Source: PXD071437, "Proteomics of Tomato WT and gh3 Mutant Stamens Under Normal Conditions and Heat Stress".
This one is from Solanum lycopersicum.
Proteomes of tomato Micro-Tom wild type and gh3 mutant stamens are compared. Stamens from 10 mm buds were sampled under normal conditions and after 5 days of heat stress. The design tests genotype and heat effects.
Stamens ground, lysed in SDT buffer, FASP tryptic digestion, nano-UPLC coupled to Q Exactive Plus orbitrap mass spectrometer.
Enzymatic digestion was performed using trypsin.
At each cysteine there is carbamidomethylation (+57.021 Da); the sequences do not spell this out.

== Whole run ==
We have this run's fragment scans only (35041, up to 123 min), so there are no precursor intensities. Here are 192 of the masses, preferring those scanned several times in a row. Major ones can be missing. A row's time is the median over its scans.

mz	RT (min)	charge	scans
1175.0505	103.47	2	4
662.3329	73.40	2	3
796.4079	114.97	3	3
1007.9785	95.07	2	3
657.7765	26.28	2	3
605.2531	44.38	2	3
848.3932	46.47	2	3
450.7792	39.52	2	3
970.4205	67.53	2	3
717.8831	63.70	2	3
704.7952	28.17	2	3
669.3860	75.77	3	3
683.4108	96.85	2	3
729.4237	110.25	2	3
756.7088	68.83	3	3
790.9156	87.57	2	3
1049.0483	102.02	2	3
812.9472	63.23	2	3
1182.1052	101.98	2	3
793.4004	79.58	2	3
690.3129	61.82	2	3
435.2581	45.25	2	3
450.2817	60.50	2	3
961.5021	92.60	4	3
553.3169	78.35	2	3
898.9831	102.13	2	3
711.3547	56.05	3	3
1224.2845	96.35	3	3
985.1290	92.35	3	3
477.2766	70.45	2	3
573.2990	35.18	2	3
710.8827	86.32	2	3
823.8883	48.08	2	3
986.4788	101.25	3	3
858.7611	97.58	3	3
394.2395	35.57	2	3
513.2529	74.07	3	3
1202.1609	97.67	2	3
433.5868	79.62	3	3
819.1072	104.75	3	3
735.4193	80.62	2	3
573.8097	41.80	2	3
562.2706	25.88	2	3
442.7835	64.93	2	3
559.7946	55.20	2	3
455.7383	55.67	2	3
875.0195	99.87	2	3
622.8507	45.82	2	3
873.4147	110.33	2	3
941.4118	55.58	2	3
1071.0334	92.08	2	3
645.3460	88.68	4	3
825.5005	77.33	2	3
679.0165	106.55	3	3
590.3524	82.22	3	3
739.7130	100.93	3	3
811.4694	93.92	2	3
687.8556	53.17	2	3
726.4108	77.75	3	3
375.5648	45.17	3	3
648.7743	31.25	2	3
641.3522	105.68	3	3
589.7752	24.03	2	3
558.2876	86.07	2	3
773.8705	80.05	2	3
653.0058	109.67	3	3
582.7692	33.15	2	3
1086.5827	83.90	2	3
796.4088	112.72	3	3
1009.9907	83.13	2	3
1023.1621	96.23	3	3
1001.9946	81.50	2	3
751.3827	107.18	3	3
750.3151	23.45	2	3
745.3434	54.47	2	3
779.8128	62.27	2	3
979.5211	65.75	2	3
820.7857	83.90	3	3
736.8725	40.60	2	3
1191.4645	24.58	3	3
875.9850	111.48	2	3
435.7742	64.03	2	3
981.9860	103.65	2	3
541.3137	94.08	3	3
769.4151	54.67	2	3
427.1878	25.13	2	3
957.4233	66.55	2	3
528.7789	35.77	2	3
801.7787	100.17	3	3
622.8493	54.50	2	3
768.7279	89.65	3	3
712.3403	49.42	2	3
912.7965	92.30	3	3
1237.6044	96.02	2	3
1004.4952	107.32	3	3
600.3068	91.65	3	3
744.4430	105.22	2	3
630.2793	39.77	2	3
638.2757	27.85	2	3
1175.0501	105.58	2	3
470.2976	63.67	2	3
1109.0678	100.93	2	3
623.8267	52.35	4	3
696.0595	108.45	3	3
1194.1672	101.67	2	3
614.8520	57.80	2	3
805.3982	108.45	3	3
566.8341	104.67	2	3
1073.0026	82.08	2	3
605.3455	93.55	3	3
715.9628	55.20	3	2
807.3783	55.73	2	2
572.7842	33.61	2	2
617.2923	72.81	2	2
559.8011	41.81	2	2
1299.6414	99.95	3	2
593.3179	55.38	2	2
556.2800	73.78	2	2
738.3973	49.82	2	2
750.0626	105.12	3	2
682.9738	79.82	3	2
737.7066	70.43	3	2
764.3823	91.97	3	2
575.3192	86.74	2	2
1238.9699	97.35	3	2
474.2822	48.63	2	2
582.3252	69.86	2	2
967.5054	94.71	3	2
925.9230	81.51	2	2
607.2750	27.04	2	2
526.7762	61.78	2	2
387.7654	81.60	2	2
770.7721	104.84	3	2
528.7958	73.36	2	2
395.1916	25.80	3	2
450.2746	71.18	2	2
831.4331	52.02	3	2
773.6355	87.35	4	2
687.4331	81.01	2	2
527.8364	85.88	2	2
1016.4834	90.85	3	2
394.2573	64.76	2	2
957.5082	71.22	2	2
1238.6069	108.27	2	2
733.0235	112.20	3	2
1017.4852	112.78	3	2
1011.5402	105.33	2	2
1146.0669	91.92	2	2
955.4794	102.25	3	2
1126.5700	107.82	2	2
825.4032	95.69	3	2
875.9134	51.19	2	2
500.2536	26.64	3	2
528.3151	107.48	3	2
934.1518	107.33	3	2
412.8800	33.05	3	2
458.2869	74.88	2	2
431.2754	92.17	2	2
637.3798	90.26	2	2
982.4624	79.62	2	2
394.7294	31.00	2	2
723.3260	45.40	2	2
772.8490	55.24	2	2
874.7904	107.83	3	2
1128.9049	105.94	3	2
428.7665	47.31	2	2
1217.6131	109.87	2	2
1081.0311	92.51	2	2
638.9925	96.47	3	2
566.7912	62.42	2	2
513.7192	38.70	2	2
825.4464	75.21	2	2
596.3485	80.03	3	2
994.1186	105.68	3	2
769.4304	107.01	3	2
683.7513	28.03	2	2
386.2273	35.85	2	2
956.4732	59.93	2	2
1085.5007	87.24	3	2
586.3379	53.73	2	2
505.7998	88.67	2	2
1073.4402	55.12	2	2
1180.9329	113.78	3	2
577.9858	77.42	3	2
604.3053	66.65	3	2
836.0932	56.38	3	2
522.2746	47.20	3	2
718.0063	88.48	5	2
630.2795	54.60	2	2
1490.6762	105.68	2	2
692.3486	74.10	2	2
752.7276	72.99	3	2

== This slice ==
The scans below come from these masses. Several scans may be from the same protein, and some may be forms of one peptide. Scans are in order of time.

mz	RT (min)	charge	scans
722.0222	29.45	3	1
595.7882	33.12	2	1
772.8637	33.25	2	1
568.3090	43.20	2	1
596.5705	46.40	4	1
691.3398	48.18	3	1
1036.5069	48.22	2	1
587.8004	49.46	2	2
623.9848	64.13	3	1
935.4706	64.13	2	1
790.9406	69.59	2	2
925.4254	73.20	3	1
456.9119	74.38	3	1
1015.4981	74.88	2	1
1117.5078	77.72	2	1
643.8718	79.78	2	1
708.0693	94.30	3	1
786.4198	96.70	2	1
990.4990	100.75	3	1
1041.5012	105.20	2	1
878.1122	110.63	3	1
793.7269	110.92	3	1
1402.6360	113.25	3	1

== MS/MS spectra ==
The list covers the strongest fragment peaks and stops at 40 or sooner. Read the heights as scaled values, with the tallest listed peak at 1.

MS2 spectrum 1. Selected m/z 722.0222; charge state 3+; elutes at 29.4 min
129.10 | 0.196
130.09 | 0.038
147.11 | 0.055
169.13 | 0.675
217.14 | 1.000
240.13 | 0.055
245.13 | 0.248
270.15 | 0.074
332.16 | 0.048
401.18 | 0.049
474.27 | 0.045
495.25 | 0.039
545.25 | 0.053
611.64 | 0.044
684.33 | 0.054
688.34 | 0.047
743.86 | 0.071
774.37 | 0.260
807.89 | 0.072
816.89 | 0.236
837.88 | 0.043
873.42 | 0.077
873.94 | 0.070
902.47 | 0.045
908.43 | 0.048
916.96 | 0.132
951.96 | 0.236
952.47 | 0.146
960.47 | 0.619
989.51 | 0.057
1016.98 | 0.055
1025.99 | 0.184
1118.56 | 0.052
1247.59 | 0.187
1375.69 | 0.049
Best match: IMSSIEQKEESKGNENNVK, probability 99%
Source protein: 14-3-3 domain-containing protein (LOC101257398, A0A3Q7EAX2)
Labelled peaks: 129.10 y1-H2O, 130.09 y1-NH3, 147.11 y1, 217.14 a2, 245.13 b2, 332.16 b3, 401.18 b4-H2O, 474.27 y4, 495.25 y9++, 684.33 y18+++, 688.34 y12++, 743.86 y13-NH3++, 774.37 y7, 807.89 y14-H2O++, 816.89 y14++, 902.47 y8, 908.43 y16-NH3++, 916.96 y16++, 951.96 y17-NH3++, 960.47 y17++, 989.51 y9, 1016.98 y18-H2O++, 1025.99 y18++, 1118.56 y10, 1247.59 y11, 1375.69 y12

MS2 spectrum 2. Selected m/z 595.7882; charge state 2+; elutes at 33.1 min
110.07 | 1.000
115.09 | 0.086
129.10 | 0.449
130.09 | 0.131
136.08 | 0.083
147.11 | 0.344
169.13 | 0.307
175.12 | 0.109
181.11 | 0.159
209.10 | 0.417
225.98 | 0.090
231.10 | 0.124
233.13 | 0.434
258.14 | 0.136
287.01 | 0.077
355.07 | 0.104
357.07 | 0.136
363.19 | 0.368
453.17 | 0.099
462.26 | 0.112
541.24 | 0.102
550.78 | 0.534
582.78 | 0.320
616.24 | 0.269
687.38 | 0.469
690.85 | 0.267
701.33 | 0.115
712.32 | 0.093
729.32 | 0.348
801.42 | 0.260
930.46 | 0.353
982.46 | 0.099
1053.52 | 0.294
Best match: HAEDYIVSEK, probability 99%
Source protein: Suppressor of forked domain-containing protein (A0A3Q7IZM8)
Labelled peaks: 110.07 Imm-H, 129.10 y1-H2O, 130.09 y1-NH3, 136.08 Imm-Y, 147.11 y1, 181.11 a2, 209.10 b2, 258.14 y2-H2O, 363.19 y3, 453.17 b4, 462.26 y4, 616.24 b5, 701.33 a6, 729.32 b6, 982.46 y8, 1053.52 y9

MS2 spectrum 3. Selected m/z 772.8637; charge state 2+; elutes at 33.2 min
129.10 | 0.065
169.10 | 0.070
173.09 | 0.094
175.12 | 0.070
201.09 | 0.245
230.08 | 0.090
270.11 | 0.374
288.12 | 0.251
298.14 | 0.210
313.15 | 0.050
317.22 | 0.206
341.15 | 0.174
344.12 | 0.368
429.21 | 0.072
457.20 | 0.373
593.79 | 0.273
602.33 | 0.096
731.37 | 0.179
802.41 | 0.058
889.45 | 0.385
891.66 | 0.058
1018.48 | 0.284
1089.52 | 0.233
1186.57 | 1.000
Best match: AESAPAESAEAVQER, probability 99%
Source protein: BAT2 N-terminal domain-containing protein (A0A3Q7FRK8)
Labelled peaks: 169.10 internal AP, 173.09 a2, 175.12 y1, 201.09 b2, 270.11 b3-H2O, 288.12 b3, 298.14 internal PAE, 341.15 b4-H2O, 593.79 y11++, 602.33 y5, 731.37 y6, 802.41 y7, 889.45 y8, 1018.48 y9, 1089.52 y10, 1186.57 y11

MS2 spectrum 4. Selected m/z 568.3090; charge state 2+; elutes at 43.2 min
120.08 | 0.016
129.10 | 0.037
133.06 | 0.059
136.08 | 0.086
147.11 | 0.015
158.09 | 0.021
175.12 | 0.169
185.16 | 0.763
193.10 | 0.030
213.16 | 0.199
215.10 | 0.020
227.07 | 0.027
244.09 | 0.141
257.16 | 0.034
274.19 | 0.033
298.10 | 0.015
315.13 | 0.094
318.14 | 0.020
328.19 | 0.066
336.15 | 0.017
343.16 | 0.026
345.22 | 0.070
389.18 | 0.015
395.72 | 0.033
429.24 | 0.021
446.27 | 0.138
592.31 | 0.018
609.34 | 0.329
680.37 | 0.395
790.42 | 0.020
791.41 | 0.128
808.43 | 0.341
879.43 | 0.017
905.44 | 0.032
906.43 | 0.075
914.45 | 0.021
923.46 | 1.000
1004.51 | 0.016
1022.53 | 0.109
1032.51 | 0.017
Best match: LVDQAYTAVR, probability 99%
Source protein: Peptidase A1 domain-containing protein (A0A3Q7EM11)
Labelled peaks: 136.08 Imm-Y, 158.09 y1-NH3, 175.12 y1, 185.16 a2, 213.16 b2, 215.10 internal VD, 244.09 internal DQ, 257.16 y2-NH3, 274.19 y2, 315.13 internal DQA, 318.14 internal AYT-H2O, 328.19 b3, 336.15 internal AYT, 343.16 internal VDQ, 345.22 y3, 395.72 y7-H2O++, 429.24 y4-NH3, 446.27 y4, 592.31 y5-NH3, 609.34 y5, 680.37 y6, 790.42 y7-H2O, 808.43 y7, 905.44 y8-H2O, 906.43 y8-NH3, 923.46 y8, 1004.51 y9-H2O, 1022.53 y9

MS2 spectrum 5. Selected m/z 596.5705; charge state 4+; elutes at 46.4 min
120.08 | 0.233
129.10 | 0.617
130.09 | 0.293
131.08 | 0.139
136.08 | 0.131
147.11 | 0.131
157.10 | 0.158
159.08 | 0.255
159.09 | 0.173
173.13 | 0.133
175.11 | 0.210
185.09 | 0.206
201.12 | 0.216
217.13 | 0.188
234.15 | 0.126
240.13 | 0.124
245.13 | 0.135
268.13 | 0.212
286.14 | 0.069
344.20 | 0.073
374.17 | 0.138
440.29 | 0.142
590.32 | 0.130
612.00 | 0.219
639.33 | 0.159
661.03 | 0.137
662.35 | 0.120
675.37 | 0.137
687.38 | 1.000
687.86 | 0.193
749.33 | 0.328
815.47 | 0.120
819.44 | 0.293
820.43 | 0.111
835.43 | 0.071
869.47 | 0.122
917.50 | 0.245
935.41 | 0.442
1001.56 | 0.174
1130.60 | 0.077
Best match: TTTVFPVGEKPRPGNSSSTPPVK, probability 90%
Source protein: Uncharacterized protein (A0A3Q7FQR1)
Labelled peaks: 120.08 Imm-F, 129.10 y1-H2O, 130.09 y1-NH3, 147.11 y1, 175.11 a2, 185.09 b2-H2O, 286.14 b3-H2O, 344.20 internal VFP, 440.29 y4, 612.00 y18+++, 661.03 y19+++, 662.35 y13++, 819.44 y16++, 917.50 y18++

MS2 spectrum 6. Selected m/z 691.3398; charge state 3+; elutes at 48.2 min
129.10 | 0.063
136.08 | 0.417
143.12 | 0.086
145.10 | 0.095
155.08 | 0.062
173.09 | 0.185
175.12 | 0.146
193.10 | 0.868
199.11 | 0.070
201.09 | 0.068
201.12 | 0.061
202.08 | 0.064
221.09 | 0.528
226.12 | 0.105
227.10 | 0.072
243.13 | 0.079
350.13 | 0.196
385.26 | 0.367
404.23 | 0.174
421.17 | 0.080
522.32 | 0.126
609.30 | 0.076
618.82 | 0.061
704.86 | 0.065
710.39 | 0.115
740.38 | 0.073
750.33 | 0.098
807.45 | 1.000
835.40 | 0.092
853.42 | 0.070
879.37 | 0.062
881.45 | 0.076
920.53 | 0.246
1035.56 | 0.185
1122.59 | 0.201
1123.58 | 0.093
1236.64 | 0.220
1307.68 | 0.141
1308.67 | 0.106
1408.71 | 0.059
Best match: GYEAATATANSDLPSTHPIR, probability 99%
Source protein: 14-3-3 domain-containing protein (LOC101257398, A0A3Q7EAX2)
Labelled peaks: 136.08 Imm-Y, 145.10 internal AT-CO, 155.08 internal AT-H2O, 173.09 internal AT, 175.12 y1, 193.10 a2, 201.09 internal EA, 202.08 internal NS, 221.09 b2, 350.13 b3, 385.26 y3, 404.23 y7++, 421.17 b4, 522.32 y4, 618.82 y11++, 704.86 y13++, 710.39 y6, 740.38 y14++, 807.45 y7, 853.42 y17-NH3++, 920.53 y8, 1035.56 y9, 1122.59 y10, 1236.64 y11, 1307.68 y12, 1408.71 y13

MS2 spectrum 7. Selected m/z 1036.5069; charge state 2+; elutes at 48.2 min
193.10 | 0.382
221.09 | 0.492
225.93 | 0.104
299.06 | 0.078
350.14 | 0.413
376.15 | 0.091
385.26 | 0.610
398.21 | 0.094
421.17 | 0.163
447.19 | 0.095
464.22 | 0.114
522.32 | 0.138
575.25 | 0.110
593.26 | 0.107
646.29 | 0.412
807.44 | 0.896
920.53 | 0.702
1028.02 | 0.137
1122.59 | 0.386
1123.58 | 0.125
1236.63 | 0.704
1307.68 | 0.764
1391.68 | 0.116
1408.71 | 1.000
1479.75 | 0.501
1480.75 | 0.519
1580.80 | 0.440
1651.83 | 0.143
The same neutral mass as scan 6, in a different charge state and at about the same time. Shared peaks include that scan's y3, y4, y7, y8, y10, y11, y12 and y13.
Best match: GYEAATATANSDLPSTHPIR, probability 99%
Source protein: 14-3-3 domain-containing protein (LOC101257398, A0A3Q7EAX2)
Labelled peaks: 193.10 a2, 221.09 b2, 350.14 b3, 385.26 y3, 421.17 b4, 522.32 y4, 575.25 b6-H2O, 593.26 b6, 646.29 b7-H2O, 807.44 y7, 920.53 y8, 1122.59 y10, 1236.63 y11, 1307.68 y12, 1391.68 y13-NH3, 1408.71 y13, 1479.75 y14, 1480.75 y14 13C, 1580.80 y15, 1651.83 y16

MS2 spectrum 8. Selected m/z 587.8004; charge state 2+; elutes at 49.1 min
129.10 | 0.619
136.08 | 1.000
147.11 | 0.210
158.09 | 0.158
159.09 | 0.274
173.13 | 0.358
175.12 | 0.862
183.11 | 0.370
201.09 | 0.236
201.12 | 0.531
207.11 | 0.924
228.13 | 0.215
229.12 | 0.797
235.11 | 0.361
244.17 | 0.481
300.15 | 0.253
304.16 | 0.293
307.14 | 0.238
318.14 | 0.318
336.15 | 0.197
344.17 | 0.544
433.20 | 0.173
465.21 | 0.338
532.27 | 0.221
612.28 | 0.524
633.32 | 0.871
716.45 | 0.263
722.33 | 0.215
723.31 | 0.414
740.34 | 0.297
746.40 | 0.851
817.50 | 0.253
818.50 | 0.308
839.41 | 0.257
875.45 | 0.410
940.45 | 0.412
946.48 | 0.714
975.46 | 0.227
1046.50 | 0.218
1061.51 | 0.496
Best match: LDAELTVEER, probability 99%
Source protein: 14-3-3 domain-containing protein (LOC101257398, A0A3Q7EAX2)
Labelled peaks: 158.09 y1-NH3, 175.12 y1, 201.12 a2, 229.12 b2, 300.15 b3, 304.16 y2, 433.20 y3, 532.27 y4, 633.32 y5, 746.40 y6, 875.45 y7, 946.48 y8, 1061.51 y9
Probable second peptide in the scan: AYTVQFGTCK (2+), giving 147.11 y1, 235.11 b2, 307.14 y2, 336.15 b3, 465.21 y4, 612.28 y5, 740.34 y6, 839.41 y7, 940.45 y8

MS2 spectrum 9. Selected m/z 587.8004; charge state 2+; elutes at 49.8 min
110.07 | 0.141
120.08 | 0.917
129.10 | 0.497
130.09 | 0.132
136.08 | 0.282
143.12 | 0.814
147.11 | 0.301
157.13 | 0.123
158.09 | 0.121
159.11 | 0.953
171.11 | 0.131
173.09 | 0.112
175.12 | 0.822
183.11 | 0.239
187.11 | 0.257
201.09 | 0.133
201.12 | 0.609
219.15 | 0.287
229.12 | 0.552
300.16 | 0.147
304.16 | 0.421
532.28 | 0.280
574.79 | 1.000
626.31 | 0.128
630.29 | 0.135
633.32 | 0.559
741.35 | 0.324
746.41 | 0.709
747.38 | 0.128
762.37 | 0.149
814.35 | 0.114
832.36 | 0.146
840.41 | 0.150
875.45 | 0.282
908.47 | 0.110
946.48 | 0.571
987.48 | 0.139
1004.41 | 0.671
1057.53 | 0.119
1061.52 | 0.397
Same precursor as scan 8. Recurring here: scan 8's y1, y2, y4, y5, y6, y7, y8 and y9.
Best match: LDAELTVEER, probability 99%
Source protein: 14-3-3 domain-containing protein (LOC101257398, A0A3Q7EAX2)
Labelled peaks: 158.09 y1-NH3, 175.12 y1, 201.12 a2, 229.12 b2, 300.16 b3, 304.16 y2, 532.28 y4, 633.32 y5, 746.41 y6, 875.45 y7, 946.48 y8, 1061.52 y9

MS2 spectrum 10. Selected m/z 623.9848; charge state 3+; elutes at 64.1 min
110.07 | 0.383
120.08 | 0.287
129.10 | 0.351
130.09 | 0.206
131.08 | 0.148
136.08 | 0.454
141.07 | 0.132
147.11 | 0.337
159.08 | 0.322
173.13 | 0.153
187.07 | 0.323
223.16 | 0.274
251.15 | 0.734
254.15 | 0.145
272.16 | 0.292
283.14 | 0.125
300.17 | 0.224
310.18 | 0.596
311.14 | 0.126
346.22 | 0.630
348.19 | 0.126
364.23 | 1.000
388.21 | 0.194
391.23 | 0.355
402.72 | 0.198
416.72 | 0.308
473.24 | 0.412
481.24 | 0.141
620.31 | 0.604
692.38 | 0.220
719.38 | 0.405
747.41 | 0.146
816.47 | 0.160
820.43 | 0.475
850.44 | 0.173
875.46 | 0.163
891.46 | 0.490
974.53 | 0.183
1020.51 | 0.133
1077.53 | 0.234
Best match: HLIPSSGTGEATVFYYK, probability 99%
Source protein: 14-3-3 domain-containing protein (LOC101257398, A0A3Q7EAX2)
Labelled peaks: 110.07 Imm-H, 120.08 Imm-F, 129.10 y1-H2O, 130.09 y1-NH3, 131.08 internal GT-CO, 136.08 Imm-Y, 141.07 internal GT-H2O, 147.11 y1, 159.08 internal GT, 187.07 internal GE, 223.16 a2, 251.15 b2, 254.15 internal ATV-H2O, 272.16 internal ATV, 283.14 internal FY-CO, 310.18 y2, 311.14 internal FY, 346.22 b3-H2O, 348.19 internal TVF, 364.23 b3, 388.21 b8-H2O++, 416.72 b9-H2O++, 473.24 y3, 481.24 b10-H2O++, 620.31 y4, 692.38 b7, 719.38 y5, 820.43 y6, 850.44 b9, 891.46 y7, 1020.51 y8, 1077.53 y9

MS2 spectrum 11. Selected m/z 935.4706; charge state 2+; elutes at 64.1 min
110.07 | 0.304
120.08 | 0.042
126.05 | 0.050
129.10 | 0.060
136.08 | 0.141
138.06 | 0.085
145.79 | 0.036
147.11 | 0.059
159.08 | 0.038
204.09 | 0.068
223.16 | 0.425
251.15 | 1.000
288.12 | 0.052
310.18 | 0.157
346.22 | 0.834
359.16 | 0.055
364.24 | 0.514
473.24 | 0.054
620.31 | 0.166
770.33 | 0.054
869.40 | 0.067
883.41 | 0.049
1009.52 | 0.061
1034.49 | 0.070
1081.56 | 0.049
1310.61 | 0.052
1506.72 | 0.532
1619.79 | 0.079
Same neutral mass as scan 10, at another charge and at about the same time. The peaks in common include scan 10's b2, b3, y1, y2, y3 and y4.
Best match: HLIPSSGTGEATVFYYK, probability 90%
Source protein: 14-3-3 domain-containing protein (LOC101257398, A0A3Q7EAX2)
Labelled peaks: 110.07 Imm-H, 120.08 Imm-F, 129.10 y1-H2O, 136.08 Imm-Y, 147.11 y1, 159.08 internal GT, 223.16 a2, 251.15 b2, 288.12 internal TGE, 310.18 y2, 346.22 b3-H2O, 359.16 internal TGEA, 364.24 b3, 473.24 y3, 620.31 y4, 1506.72 y14, 1619.79 y15

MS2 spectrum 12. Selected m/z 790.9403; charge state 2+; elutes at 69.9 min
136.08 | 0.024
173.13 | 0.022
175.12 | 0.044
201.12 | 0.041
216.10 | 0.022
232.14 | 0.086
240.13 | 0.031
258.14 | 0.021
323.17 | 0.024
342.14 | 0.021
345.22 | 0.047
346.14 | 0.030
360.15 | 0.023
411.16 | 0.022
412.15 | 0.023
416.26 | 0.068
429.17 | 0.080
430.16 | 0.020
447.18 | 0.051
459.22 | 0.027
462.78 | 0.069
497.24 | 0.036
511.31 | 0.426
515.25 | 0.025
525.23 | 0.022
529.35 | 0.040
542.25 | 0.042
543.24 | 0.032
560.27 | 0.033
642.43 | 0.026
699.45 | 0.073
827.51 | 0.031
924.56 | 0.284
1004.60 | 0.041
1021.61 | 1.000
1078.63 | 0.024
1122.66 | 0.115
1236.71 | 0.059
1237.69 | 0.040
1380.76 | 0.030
Best match: ISGSNTPPQGLLALGR, probability 99%
Source protein: Peptidase A1 domain-containing protein (A0A3Q7EM11)
Labelled peaks: 173.13 a2, 175.12 y1, 201.12 b2, 216.10 internal NT, 232.14 y2, 240.13 b3-H2O, 258.14 b3, 323.17 internal PPQ, 345.22 y3, 346.14 internal SGSN, 360.15 internal GSNT, 416.26 y4, 459.22 b5, 462.78 y9++, 511.31 y10++, 529.35 y5, 542.25 b6-H2O, 543.24 b6-NH3, 560.27 b6, 642.43 y6, 699.45 y7, 827.51 y8, 924.56 y9, 1004.60 y10-NH3, 1021.61 y10, 1122.66 y11, 1236.71 y12, 1380.76 y14

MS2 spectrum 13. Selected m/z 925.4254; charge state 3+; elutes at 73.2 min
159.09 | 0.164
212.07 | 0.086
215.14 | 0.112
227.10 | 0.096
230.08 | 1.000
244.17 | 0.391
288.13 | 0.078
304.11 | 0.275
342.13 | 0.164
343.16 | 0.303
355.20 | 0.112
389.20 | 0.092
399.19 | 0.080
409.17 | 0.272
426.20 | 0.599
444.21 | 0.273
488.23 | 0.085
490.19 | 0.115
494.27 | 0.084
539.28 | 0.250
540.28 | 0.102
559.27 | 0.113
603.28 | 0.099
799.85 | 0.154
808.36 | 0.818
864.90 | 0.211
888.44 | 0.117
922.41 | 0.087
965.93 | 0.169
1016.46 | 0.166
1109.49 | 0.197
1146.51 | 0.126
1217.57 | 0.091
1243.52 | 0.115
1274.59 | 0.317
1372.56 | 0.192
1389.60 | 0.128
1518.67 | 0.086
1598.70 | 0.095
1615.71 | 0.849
Best match: DNLTLWTSDLPEDGAEENSKADEPK, probability 99%
Source protein: 14-3-3 domain-containing protein (LOC101257398, A0A3Q7EAX2)
Labelled peaks: 159.09 Imm-W, 212.07 b2-H2O, 215.14 internal LT, 227.10 internal PE, 230.08 b2, 244.17 y2, 288.13 internal WT, 304.11 internal TSD, 342.13 internal PED, 343.16 b3, 355.20 y3-H2O, 426.20 b4-H2O, 444.21 b4, 488.23 y4, 490.19 internal WTSD, 539.28 b5-H2O, 559.27 y5, 799.85 y15-NH3++, 808.36 y15++, 864.90 y16++, 888.44 y8, 922.41 y17++, 965.93 y18++, 1016.46 y19++, 1109.49 y20++, 1146.51 y10, 1217.57 y11, 1274.59 y12, 1389.60 y13, 1598.70 y15-NH3, 1615.71 y15

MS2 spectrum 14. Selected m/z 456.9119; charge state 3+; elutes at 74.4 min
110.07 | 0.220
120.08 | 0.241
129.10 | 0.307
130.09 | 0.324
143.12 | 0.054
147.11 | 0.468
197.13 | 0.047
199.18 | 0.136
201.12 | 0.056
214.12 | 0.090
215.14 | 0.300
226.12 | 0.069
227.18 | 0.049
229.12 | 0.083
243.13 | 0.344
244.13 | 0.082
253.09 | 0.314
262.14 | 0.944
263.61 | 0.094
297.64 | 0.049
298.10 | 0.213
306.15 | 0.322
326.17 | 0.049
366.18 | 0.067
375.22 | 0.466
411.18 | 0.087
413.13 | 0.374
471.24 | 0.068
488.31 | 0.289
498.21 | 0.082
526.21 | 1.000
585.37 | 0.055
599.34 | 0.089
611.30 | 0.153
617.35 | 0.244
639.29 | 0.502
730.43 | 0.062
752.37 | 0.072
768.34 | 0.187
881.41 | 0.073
Best match: ICHDILEIIDK, probability 99%
Source protein: 14-3-3 domain-containing protein (LOC101257398, A0A3Q7EAX2)
Labelled peaks: 110.07 Imm-H, 129.10 y1-H2O, 130.09 y1-NH3, 147.11 y1, 199.18 internal IL-CO, 201.12 internal DI-CO, 215.14 internal LE-CO, 227.18 internal IL, 229.12 internal DI, 243.13 internal LE, 244.13 y2-H2O, 253.09 internal HD, 262.14 y2, 263.61 b4++, 298.10 internal CH, 366.18 internal HDI, 375.22 y3, 411.18 b3, 413.13 internal CHD, 471.24 internal DILE, 488.31 y4, 498.21 a4, 526.21 b4, 599.34 y5-H2O, 617.35 y5, 639.29 b5, 730.43 y6, 752.37 b6, 881.41 b7

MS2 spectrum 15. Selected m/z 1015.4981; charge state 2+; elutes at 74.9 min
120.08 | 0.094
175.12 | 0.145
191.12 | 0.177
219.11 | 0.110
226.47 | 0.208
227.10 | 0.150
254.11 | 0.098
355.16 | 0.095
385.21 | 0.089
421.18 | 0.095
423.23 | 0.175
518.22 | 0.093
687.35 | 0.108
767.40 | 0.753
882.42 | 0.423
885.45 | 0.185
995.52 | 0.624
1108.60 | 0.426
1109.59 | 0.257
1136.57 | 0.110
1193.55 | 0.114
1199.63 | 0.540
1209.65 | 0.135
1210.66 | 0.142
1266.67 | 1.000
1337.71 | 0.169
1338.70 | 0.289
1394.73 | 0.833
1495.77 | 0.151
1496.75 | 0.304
Best match: AFDSNTGAGTIIDSGTVFTR, probability 99%
Source protein: Peptidase A1 domain-containing protein (A0A3Q7EM11)
Labelled peaks: 120.08 Imm-F, 175.12 y1, 191.12 a2, 219.11 b2, 421.18 b4, 423.23 y3, 767.40 y7, 882.42 y8, 995.52 y9, 1108.60 y10, 1209.65 y11, 1210.66 y11 13C, 1266.67 y12, 1337.71 y13, 1394.73 y14, 1495.77 y15

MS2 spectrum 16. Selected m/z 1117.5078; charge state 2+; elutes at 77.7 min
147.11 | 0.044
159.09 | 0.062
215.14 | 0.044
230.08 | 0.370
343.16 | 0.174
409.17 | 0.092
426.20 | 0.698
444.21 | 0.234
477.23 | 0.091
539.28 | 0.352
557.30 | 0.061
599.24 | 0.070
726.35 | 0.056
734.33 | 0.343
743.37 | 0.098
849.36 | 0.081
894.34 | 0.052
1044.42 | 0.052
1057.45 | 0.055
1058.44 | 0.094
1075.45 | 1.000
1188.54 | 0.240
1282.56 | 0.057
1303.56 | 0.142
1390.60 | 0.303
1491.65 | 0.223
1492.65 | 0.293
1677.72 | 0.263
Against scan 13, this peptide measures about 540.25 Da lighter. The peaks in common include scan 13's b2, b3 and b4. Shifted by that mass: scan 13's y12 to 734.33 (y7 here), y13 to 849.36 (y8 here), y15 to 1075.45 (y10 here).
Best match: DNLTLWTSDLPEDGAEENSK, probability 99%
Source protein: 14-3-3 domain-containing protein (LOC101257398, A0A3Q7EAX2)
Labelled peaks: 147.11 y1, 159.09 Imm-W, 215.14 internal LT, 230.08 b2, 343.16 b3, 426.20 b4-H2O, 444.21 b4, 477.23 y4, 539.28 b5-H2O, 557.30 b5, 726.35 b6-NH3, 734.33 y7, 743.37 b6, 849.36 y8, 1057.45 y10-H2O, 1058.44 y10-NH3, 1075.45 y10, 1188.54 y11, 1303.56 y12, 1390.60 y13, 1491.65 y14, 1492.65 y14 13C, 1677.72 y15

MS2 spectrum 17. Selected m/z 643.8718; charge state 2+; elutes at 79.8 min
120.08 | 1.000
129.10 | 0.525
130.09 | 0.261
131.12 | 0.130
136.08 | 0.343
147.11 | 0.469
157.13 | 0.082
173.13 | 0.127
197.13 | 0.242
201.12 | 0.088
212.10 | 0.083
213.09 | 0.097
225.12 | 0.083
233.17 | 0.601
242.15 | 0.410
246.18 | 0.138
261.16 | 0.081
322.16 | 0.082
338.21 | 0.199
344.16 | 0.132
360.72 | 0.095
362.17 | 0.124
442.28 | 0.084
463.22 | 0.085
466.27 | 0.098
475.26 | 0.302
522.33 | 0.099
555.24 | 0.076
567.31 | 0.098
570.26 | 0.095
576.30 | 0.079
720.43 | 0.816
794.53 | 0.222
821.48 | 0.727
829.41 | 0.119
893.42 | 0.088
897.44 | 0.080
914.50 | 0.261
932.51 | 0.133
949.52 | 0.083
Best match: (pyro)-QILQTPTYIVK, probability 99%
Source protein: Peptidase A1 domain-containing protein (A0A3Q7EM11)
Labelled peaks: 129.10 y1-H2O, 130.09 y1-NH3, 136.08 Imm-Y, 147.11 y1, 197.13 a2, 225.12 b2, 242.15 internal LQ, 246.18 y2, 338.21 b3, 344.16 internal PTY-H2O, 360.72 y6++, 362.17 internal PTY, 463.22 internal TPTY, 466.27 b4, 475.26 internal PTYI, 522.33 y4, 567.31 b5, 720.43 y6, 821.48 y7, 932.51 y8-NH3, 949.52 y8

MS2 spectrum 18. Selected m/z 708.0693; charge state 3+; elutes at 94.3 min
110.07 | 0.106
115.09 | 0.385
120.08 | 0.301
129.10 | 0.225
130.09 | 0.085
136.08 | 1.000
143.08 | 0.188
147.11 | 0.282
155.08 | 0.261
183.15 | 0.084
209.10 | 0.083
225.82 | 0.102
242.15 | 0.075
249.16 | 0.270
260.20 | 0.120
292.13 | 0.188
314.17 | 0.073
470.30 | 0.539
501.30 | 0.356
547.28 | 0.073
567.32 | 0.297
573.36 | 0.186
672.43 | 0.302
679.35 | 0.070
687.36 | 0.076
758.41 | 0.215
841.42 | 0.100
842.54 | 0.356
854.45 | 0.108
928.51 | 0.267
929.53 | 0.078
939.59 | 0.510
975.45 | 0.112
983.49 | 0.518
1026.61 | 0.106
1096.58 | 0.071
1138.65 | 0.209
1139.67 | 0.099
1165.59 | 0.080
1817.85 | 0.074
Best match: AAYQLVHAEISPGLVEAIIK, probability 99%
Source protein: Suppressor of forked domain-containing protein (A0A3Q7IZM8)
Labelled peaks: 110.07 Imm-H, 115.09 a2, 129.10 y1-H2O, 130.09 y1-NH3, 136.08 Imm-Y, 143.08 b2, 147.11 y1, 155.08 internal PG, 209.10 internal HA, 242.15 internal QL, 260.20 y2, 292.13 internal YQ, 314.17 internal AEI, 470.30 y9++, 547.28 b5, 567.32 internal PGLVEA, 573.36 y5, 672.43 y6, 842.54 y8, 854.45 b8, 939.59 y9, 983.49 b9, 1026.61 y10, 1096.58 b10, 1165.59 b11-H2O
Probable second peptide in the scan: LYPGGSFFDPLGLAADPEKK (3+), giving 501.30 y4, 687.36 y6, 928.51 y9, 1138.65 y11

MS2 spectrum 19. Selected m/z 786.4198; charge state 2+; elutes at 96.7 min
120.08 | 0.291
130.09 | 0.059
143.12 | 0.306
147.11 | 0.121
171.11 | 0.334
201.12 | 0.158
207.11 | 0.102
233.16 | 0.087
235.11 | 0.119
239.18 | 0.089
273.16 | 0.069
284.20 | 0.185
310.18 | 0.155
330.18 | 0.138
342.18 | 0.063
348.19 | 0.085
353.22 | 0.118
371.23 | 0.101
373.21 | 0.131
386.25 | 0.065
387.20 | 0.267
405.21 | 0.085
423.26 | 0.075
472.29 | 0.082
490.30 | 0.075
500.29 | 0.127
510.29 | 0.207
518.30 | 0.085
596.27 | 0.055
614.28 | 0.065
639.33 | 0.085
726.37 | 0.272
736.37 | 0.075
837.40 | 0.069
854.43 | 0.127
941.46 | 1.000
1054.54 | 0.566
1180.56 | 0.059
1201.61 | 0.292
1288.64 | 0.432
Best match: GLLSFISQSESLYK, probability 99%
Source protein: Peptidase A1 domain-containing protein (A0A3Q7EM11)
Labelled peaks: 120.08 Imm-F, 130.09 y1-NH3, 143.12 a2, 147.11 y1, 171.11 b2, 201.12 internal LS, 207.11 internal SF-CO, 235.11 internal SF, 284.20 b3, 310.18 y2, 330.18 internal LSF-H2O, 348.19 internal LSF, 353.22 b4-H2O, 371.23 b4, 423.26 y3, 490.30 a5, 500.29 b5-H2O, 510.29 y4, 518.30 b5, 639.33 y5, 726.37 y6, 837.40 y7-NH3, 854.43 y7, 941.46 y8, 1054.54 y9, 1201.61 y10, 1288.64 y11

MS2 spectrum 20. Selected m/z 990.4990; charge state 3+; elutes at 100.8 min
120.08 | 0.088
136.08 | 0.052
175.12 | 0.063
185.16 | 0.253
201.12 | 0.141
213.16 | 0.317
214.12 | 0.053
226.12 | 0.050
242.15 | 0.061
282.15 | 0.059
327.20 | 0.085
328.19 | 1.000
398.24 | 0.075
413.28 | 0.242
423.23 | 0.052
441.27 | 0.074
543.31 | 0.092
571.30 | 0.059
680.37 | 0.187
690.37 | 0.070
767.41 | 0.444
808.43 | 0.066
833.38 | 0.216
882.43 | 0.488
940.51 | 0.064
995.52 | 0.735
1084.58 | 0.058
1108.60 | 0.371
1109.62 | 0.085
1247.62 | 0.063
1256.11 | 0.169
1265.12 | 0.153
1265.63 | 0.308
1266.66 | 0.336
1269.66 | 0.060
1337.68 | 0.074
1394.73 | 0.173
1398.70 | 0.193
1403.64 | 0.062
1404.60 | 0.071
Relative to scan 15, this peptide measures about 939.49 Da heavier. Recurring here: that scan's y1, y3, y7, y8, y9, y10, y12 and y14.
Best match: IVDIPPSAFAFDSNTGAGTIIDSGTVFTR, probability 99%
Source protein: Peptidase A1 domain-containing protein (A0A3Q7EM11)
Labelled peaks: 120.08 Imm-F, 175.12 y1, 185.16 a2, 201.12 internal TV, 213.16 b2, 282.15 internal PPS, 328.19 b3, 413.28 a4, 423.23 y3, 441.27 b4, 680.37 y6, 767.41 y7, 882.43 y8, 940.51 b9, 995.52 y9, 1108.60 y10, 1256.11 y25-H2O++, 1265.12 y25++, 1266.66 y12, 1394.73 y14

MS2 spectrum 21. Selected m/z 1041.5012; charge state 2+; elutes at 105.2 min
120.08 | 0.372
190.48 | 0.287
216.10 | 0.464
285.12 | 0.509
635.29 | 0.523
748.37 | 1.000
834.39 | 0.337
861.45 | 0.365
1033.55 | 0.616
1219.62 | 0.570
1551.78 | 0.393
Best match: TNSLDFNAWTALIEETEK, probability 90%
Source protein: Suppressor of forked domain-containing protein (A0A3Q7IZM8)
Labelled peaks: 120.08 Imm-F, 216.10 b2, 285.12 b3-H2O, 635.29 y5, 748.37 y6, 861.45 y7, 1033.55 y9, 1219.62 y10, 1551.78 y13

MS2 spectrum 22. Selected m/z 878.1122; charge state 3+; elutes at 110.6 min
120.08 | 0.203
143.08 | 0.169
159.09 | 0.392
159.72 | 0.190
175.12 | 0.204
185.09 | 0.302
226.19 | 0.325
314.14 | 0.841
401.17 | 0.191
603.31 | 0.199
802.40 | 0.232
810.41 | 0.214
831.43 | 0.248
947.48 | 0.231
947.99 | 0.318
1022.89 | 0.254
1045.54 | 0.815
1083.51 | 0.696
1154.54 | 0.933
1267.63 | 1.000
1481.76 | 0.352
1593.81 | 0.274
Best match: AASPTDPVNSVLNVIASWQQQNHR, probability 90%
Source protein: Peptidase A1 domain-containing protein (A0A3Q7EM11)
Labelled peaks: 143.08 b2, 159.09 Imm-W, 175.12 y1, 185.09 internal SP, 314.14 internal PTD, 810.41 y6, 947.48 y16++, 947.99 y16++ 13C, 1045.54 y18++, 1083.51 y8, 1154.54 y9, 1267.63 y10, 1593.81 y13

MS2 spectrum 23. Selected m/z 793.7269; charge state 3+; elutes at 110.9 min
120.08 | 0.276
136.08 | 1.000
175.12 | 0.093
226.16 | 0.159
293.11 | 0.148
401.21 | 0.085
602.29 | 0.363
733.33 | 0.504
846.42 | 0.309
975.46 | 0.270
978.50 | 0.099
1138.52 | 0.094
Best match: LGLALNYSVFYYEIMNSPER, probability 90%
Source protein: 14-3-3 domain-containing protein (LOC101257398, A0A3Q7EAX2)
Labelled peaks: 120.08 Imm-F, 136.08 Imm-Y, 175.12 y1, 293.11 internal YE, 401.21 y3, 602.29 y5, 733.33 y6, 846.42 y7, 975.46 y8, 1138.52 y9

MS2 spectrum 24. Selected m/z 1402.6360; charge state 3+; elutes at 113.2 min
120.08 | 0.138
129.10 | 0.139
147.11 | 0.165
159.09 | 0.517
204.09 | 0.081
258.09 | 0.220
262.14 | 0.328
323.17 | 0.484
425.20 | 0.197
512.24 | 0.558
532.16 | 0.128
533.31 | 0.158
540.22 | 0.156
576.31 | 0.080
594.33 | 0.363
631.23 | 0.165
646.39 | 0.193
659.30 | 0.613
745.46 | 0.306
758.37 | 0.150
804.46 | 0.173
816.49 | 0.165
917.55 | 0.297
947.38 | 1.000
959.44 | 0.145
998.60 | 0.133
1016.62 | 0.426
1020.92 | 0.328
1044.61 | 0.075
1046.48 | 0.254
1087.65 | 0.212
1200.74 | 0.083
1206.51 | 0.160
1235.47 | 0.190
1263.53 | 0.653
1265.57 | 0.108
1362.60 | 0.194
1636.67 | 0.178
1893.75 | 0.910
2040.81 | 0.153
Best match: IGTPPQPLLVALDNSNDFSWFPCGGCVGCSSNVFSYDK, probability 99%
Source protein: Peptidase A1 domain-containing protein (A0A3Q7EM11)
Labelled peaks: 120.08 Imm-F, 129.10 y1-H2O, 147.11 y1, 159.09 Imm-W, 258.09 internal PC, 262.14 y2, 323.17 internal PPQ, 425.20 y3, 512.24 y4, 532.16 internal PCGGC, 533.31 internal PPQPL, 576.31 b6-H2O, 594.33 b6, 631.23 internal PCGGCV, 646.39 internal PPQPLL, 659.30 y5, 758.37 y6, 804.46 b8, 917.55 b9, 947.38 y17++, 959.44 y8, 998.60 b10-H2O, 1016.62 b10, 1020.92 y18++, 1046.48 y9, 1087.65 b11, 1200.74 b12, 1206.51 y10, 1263.53 y11, 1362.60 y12, 1636.67 y15, 1893.75 y17, 2040.81 y18

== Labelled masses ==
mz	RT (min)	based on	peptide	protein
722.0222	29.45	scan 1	IMSSIEQKEESKGNENNVK	14-3-3 domain-containing protein (A0A3Q7EAX2)
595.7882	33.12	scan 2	HAEDYIVSEK	Suppressor of forked domain-containing protein (A0A3Q7IZM8)
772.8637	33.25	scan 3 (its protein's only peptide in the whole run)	AESAPAESAEAVQER	BAT2 N-terminal domain-containing protein (A0A3Q7FRK8) (rests on one peptide)
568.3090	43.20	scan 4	LVDQAYTAVR	Peptidase A1 domain-containing protein (A0A3Q7EM11)
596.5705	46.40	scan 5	TTTVFPVGEKPRPGNSSSTPPVK	Uncharacterized protein (A0A3Q7FQR1)
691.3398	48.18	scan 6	GYEAATATANSDLPSTHPIR	14-3-3 domain-containing protein (A0A3Q7EAX2)
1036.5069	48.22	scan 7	GYEAATATANSDLPSTHPIR	14-3-3 domain-containing protein (A0A3Q7EAX2)
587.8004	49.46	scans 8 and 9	LDAELTVEER	14-3-3 domain-containing protein (A0A3Q7EAX2)
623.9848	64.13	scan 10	HLIPSSGTGEATVFYYK	14-3-3 domain-containing protein (A0A3Q7EAX2)
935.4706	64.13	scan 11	HLIPSSGTGEATVFYYK	14-3-3 domain-containing protein (A0A3Q7EAX2)
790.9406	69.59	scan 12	ISGSNTPPQGLLALGR	Peptidase A1 domain-containing protein (A0A3Q7EM11)
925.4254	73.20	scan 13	DNLTLWTSDLPEDGAEENSKADEPK	14-3-3 domain-containing protein (A0A3Q7EAX2)
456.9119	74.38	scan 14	ICHDILEIIDK	14-3-3 domain-containing protein (A0A3Q7EAX2)
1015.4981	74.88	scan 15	AFDSNTGAGTIIDSGTVFTR	Peptidase A1 domain-containing protein (A0A3Q7EM11)
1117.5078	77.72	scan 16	DNLTLWTSDLPEDGAEENSK	14-3-3 domain-containing protein (A0A3Q7EAX2)
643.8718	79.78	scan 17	(pyro)-QILQTPTYIVK	Peptidase A1 domain-containing protein (A0A3Q7EM11)
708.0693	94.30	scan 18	AAYQLVHAEISPGLVEAIIK	Suppressor of forked domain-containing protein (A0A3Q7IZM8)
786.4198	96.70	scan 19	GLLSFISQSESLYK	Peptidase A1 domain-containing protein (A0A3Q7EM11)
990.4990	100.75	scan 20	IVDIPPSAFAFDSNTGAGTIIDSGTVFTR	Peptidase A1 domain-containing protein (A0A3Q7EM11)
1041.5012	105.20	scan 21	TNSLDFNAWTALIEETEK	Suppressor of forked domain-containing protein (A0A3Q7IZM8)
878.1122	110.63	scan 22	AASPTDPVNSVLNVIASWQQQNHR	Peptidase A1 domain-containing protein (A0A3Q7EM11)
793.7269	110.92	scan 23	LGLALNYSVFYYEIMNSPER	14-3-3 domain-containing protein (A0A3Q7EAX2)
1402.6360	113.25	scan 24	IGTPPQPLLVALDNSNDFSWFPCGGCVGCSSNVFSYDK	Peptidase A1 domain-containing protein (A0A3Q7EM11)

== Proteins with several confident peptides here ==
- Scans 1, 6, 7, 8, 9, 10, 11, 13, 14, 16 and 23: 8 peptides of 14-3-3 domain-containing protein (LOC101257398, A0A3Q7EAX2). These scans cover residues 11-20, 40-58, 74-101, 129-168 and 204-228 of its 249 residues.
- Scans 2, 18 and 21: 3 peptides of Suppressor of forked domain-containing protein (A0A3Q7IZM8). These scans cover residues 161-178, 558-577 and 736-745 of its 880 residues.
- Scans 4, 12, 15, 17, 19, 20, 22 and 24: 8 peptides of Peptidase A1 domain-containing protein (A0A3Q7EM11). These scans cover residues 29-39, 42-79, 144-173, 231-269 and 332-355 of its 373 residues.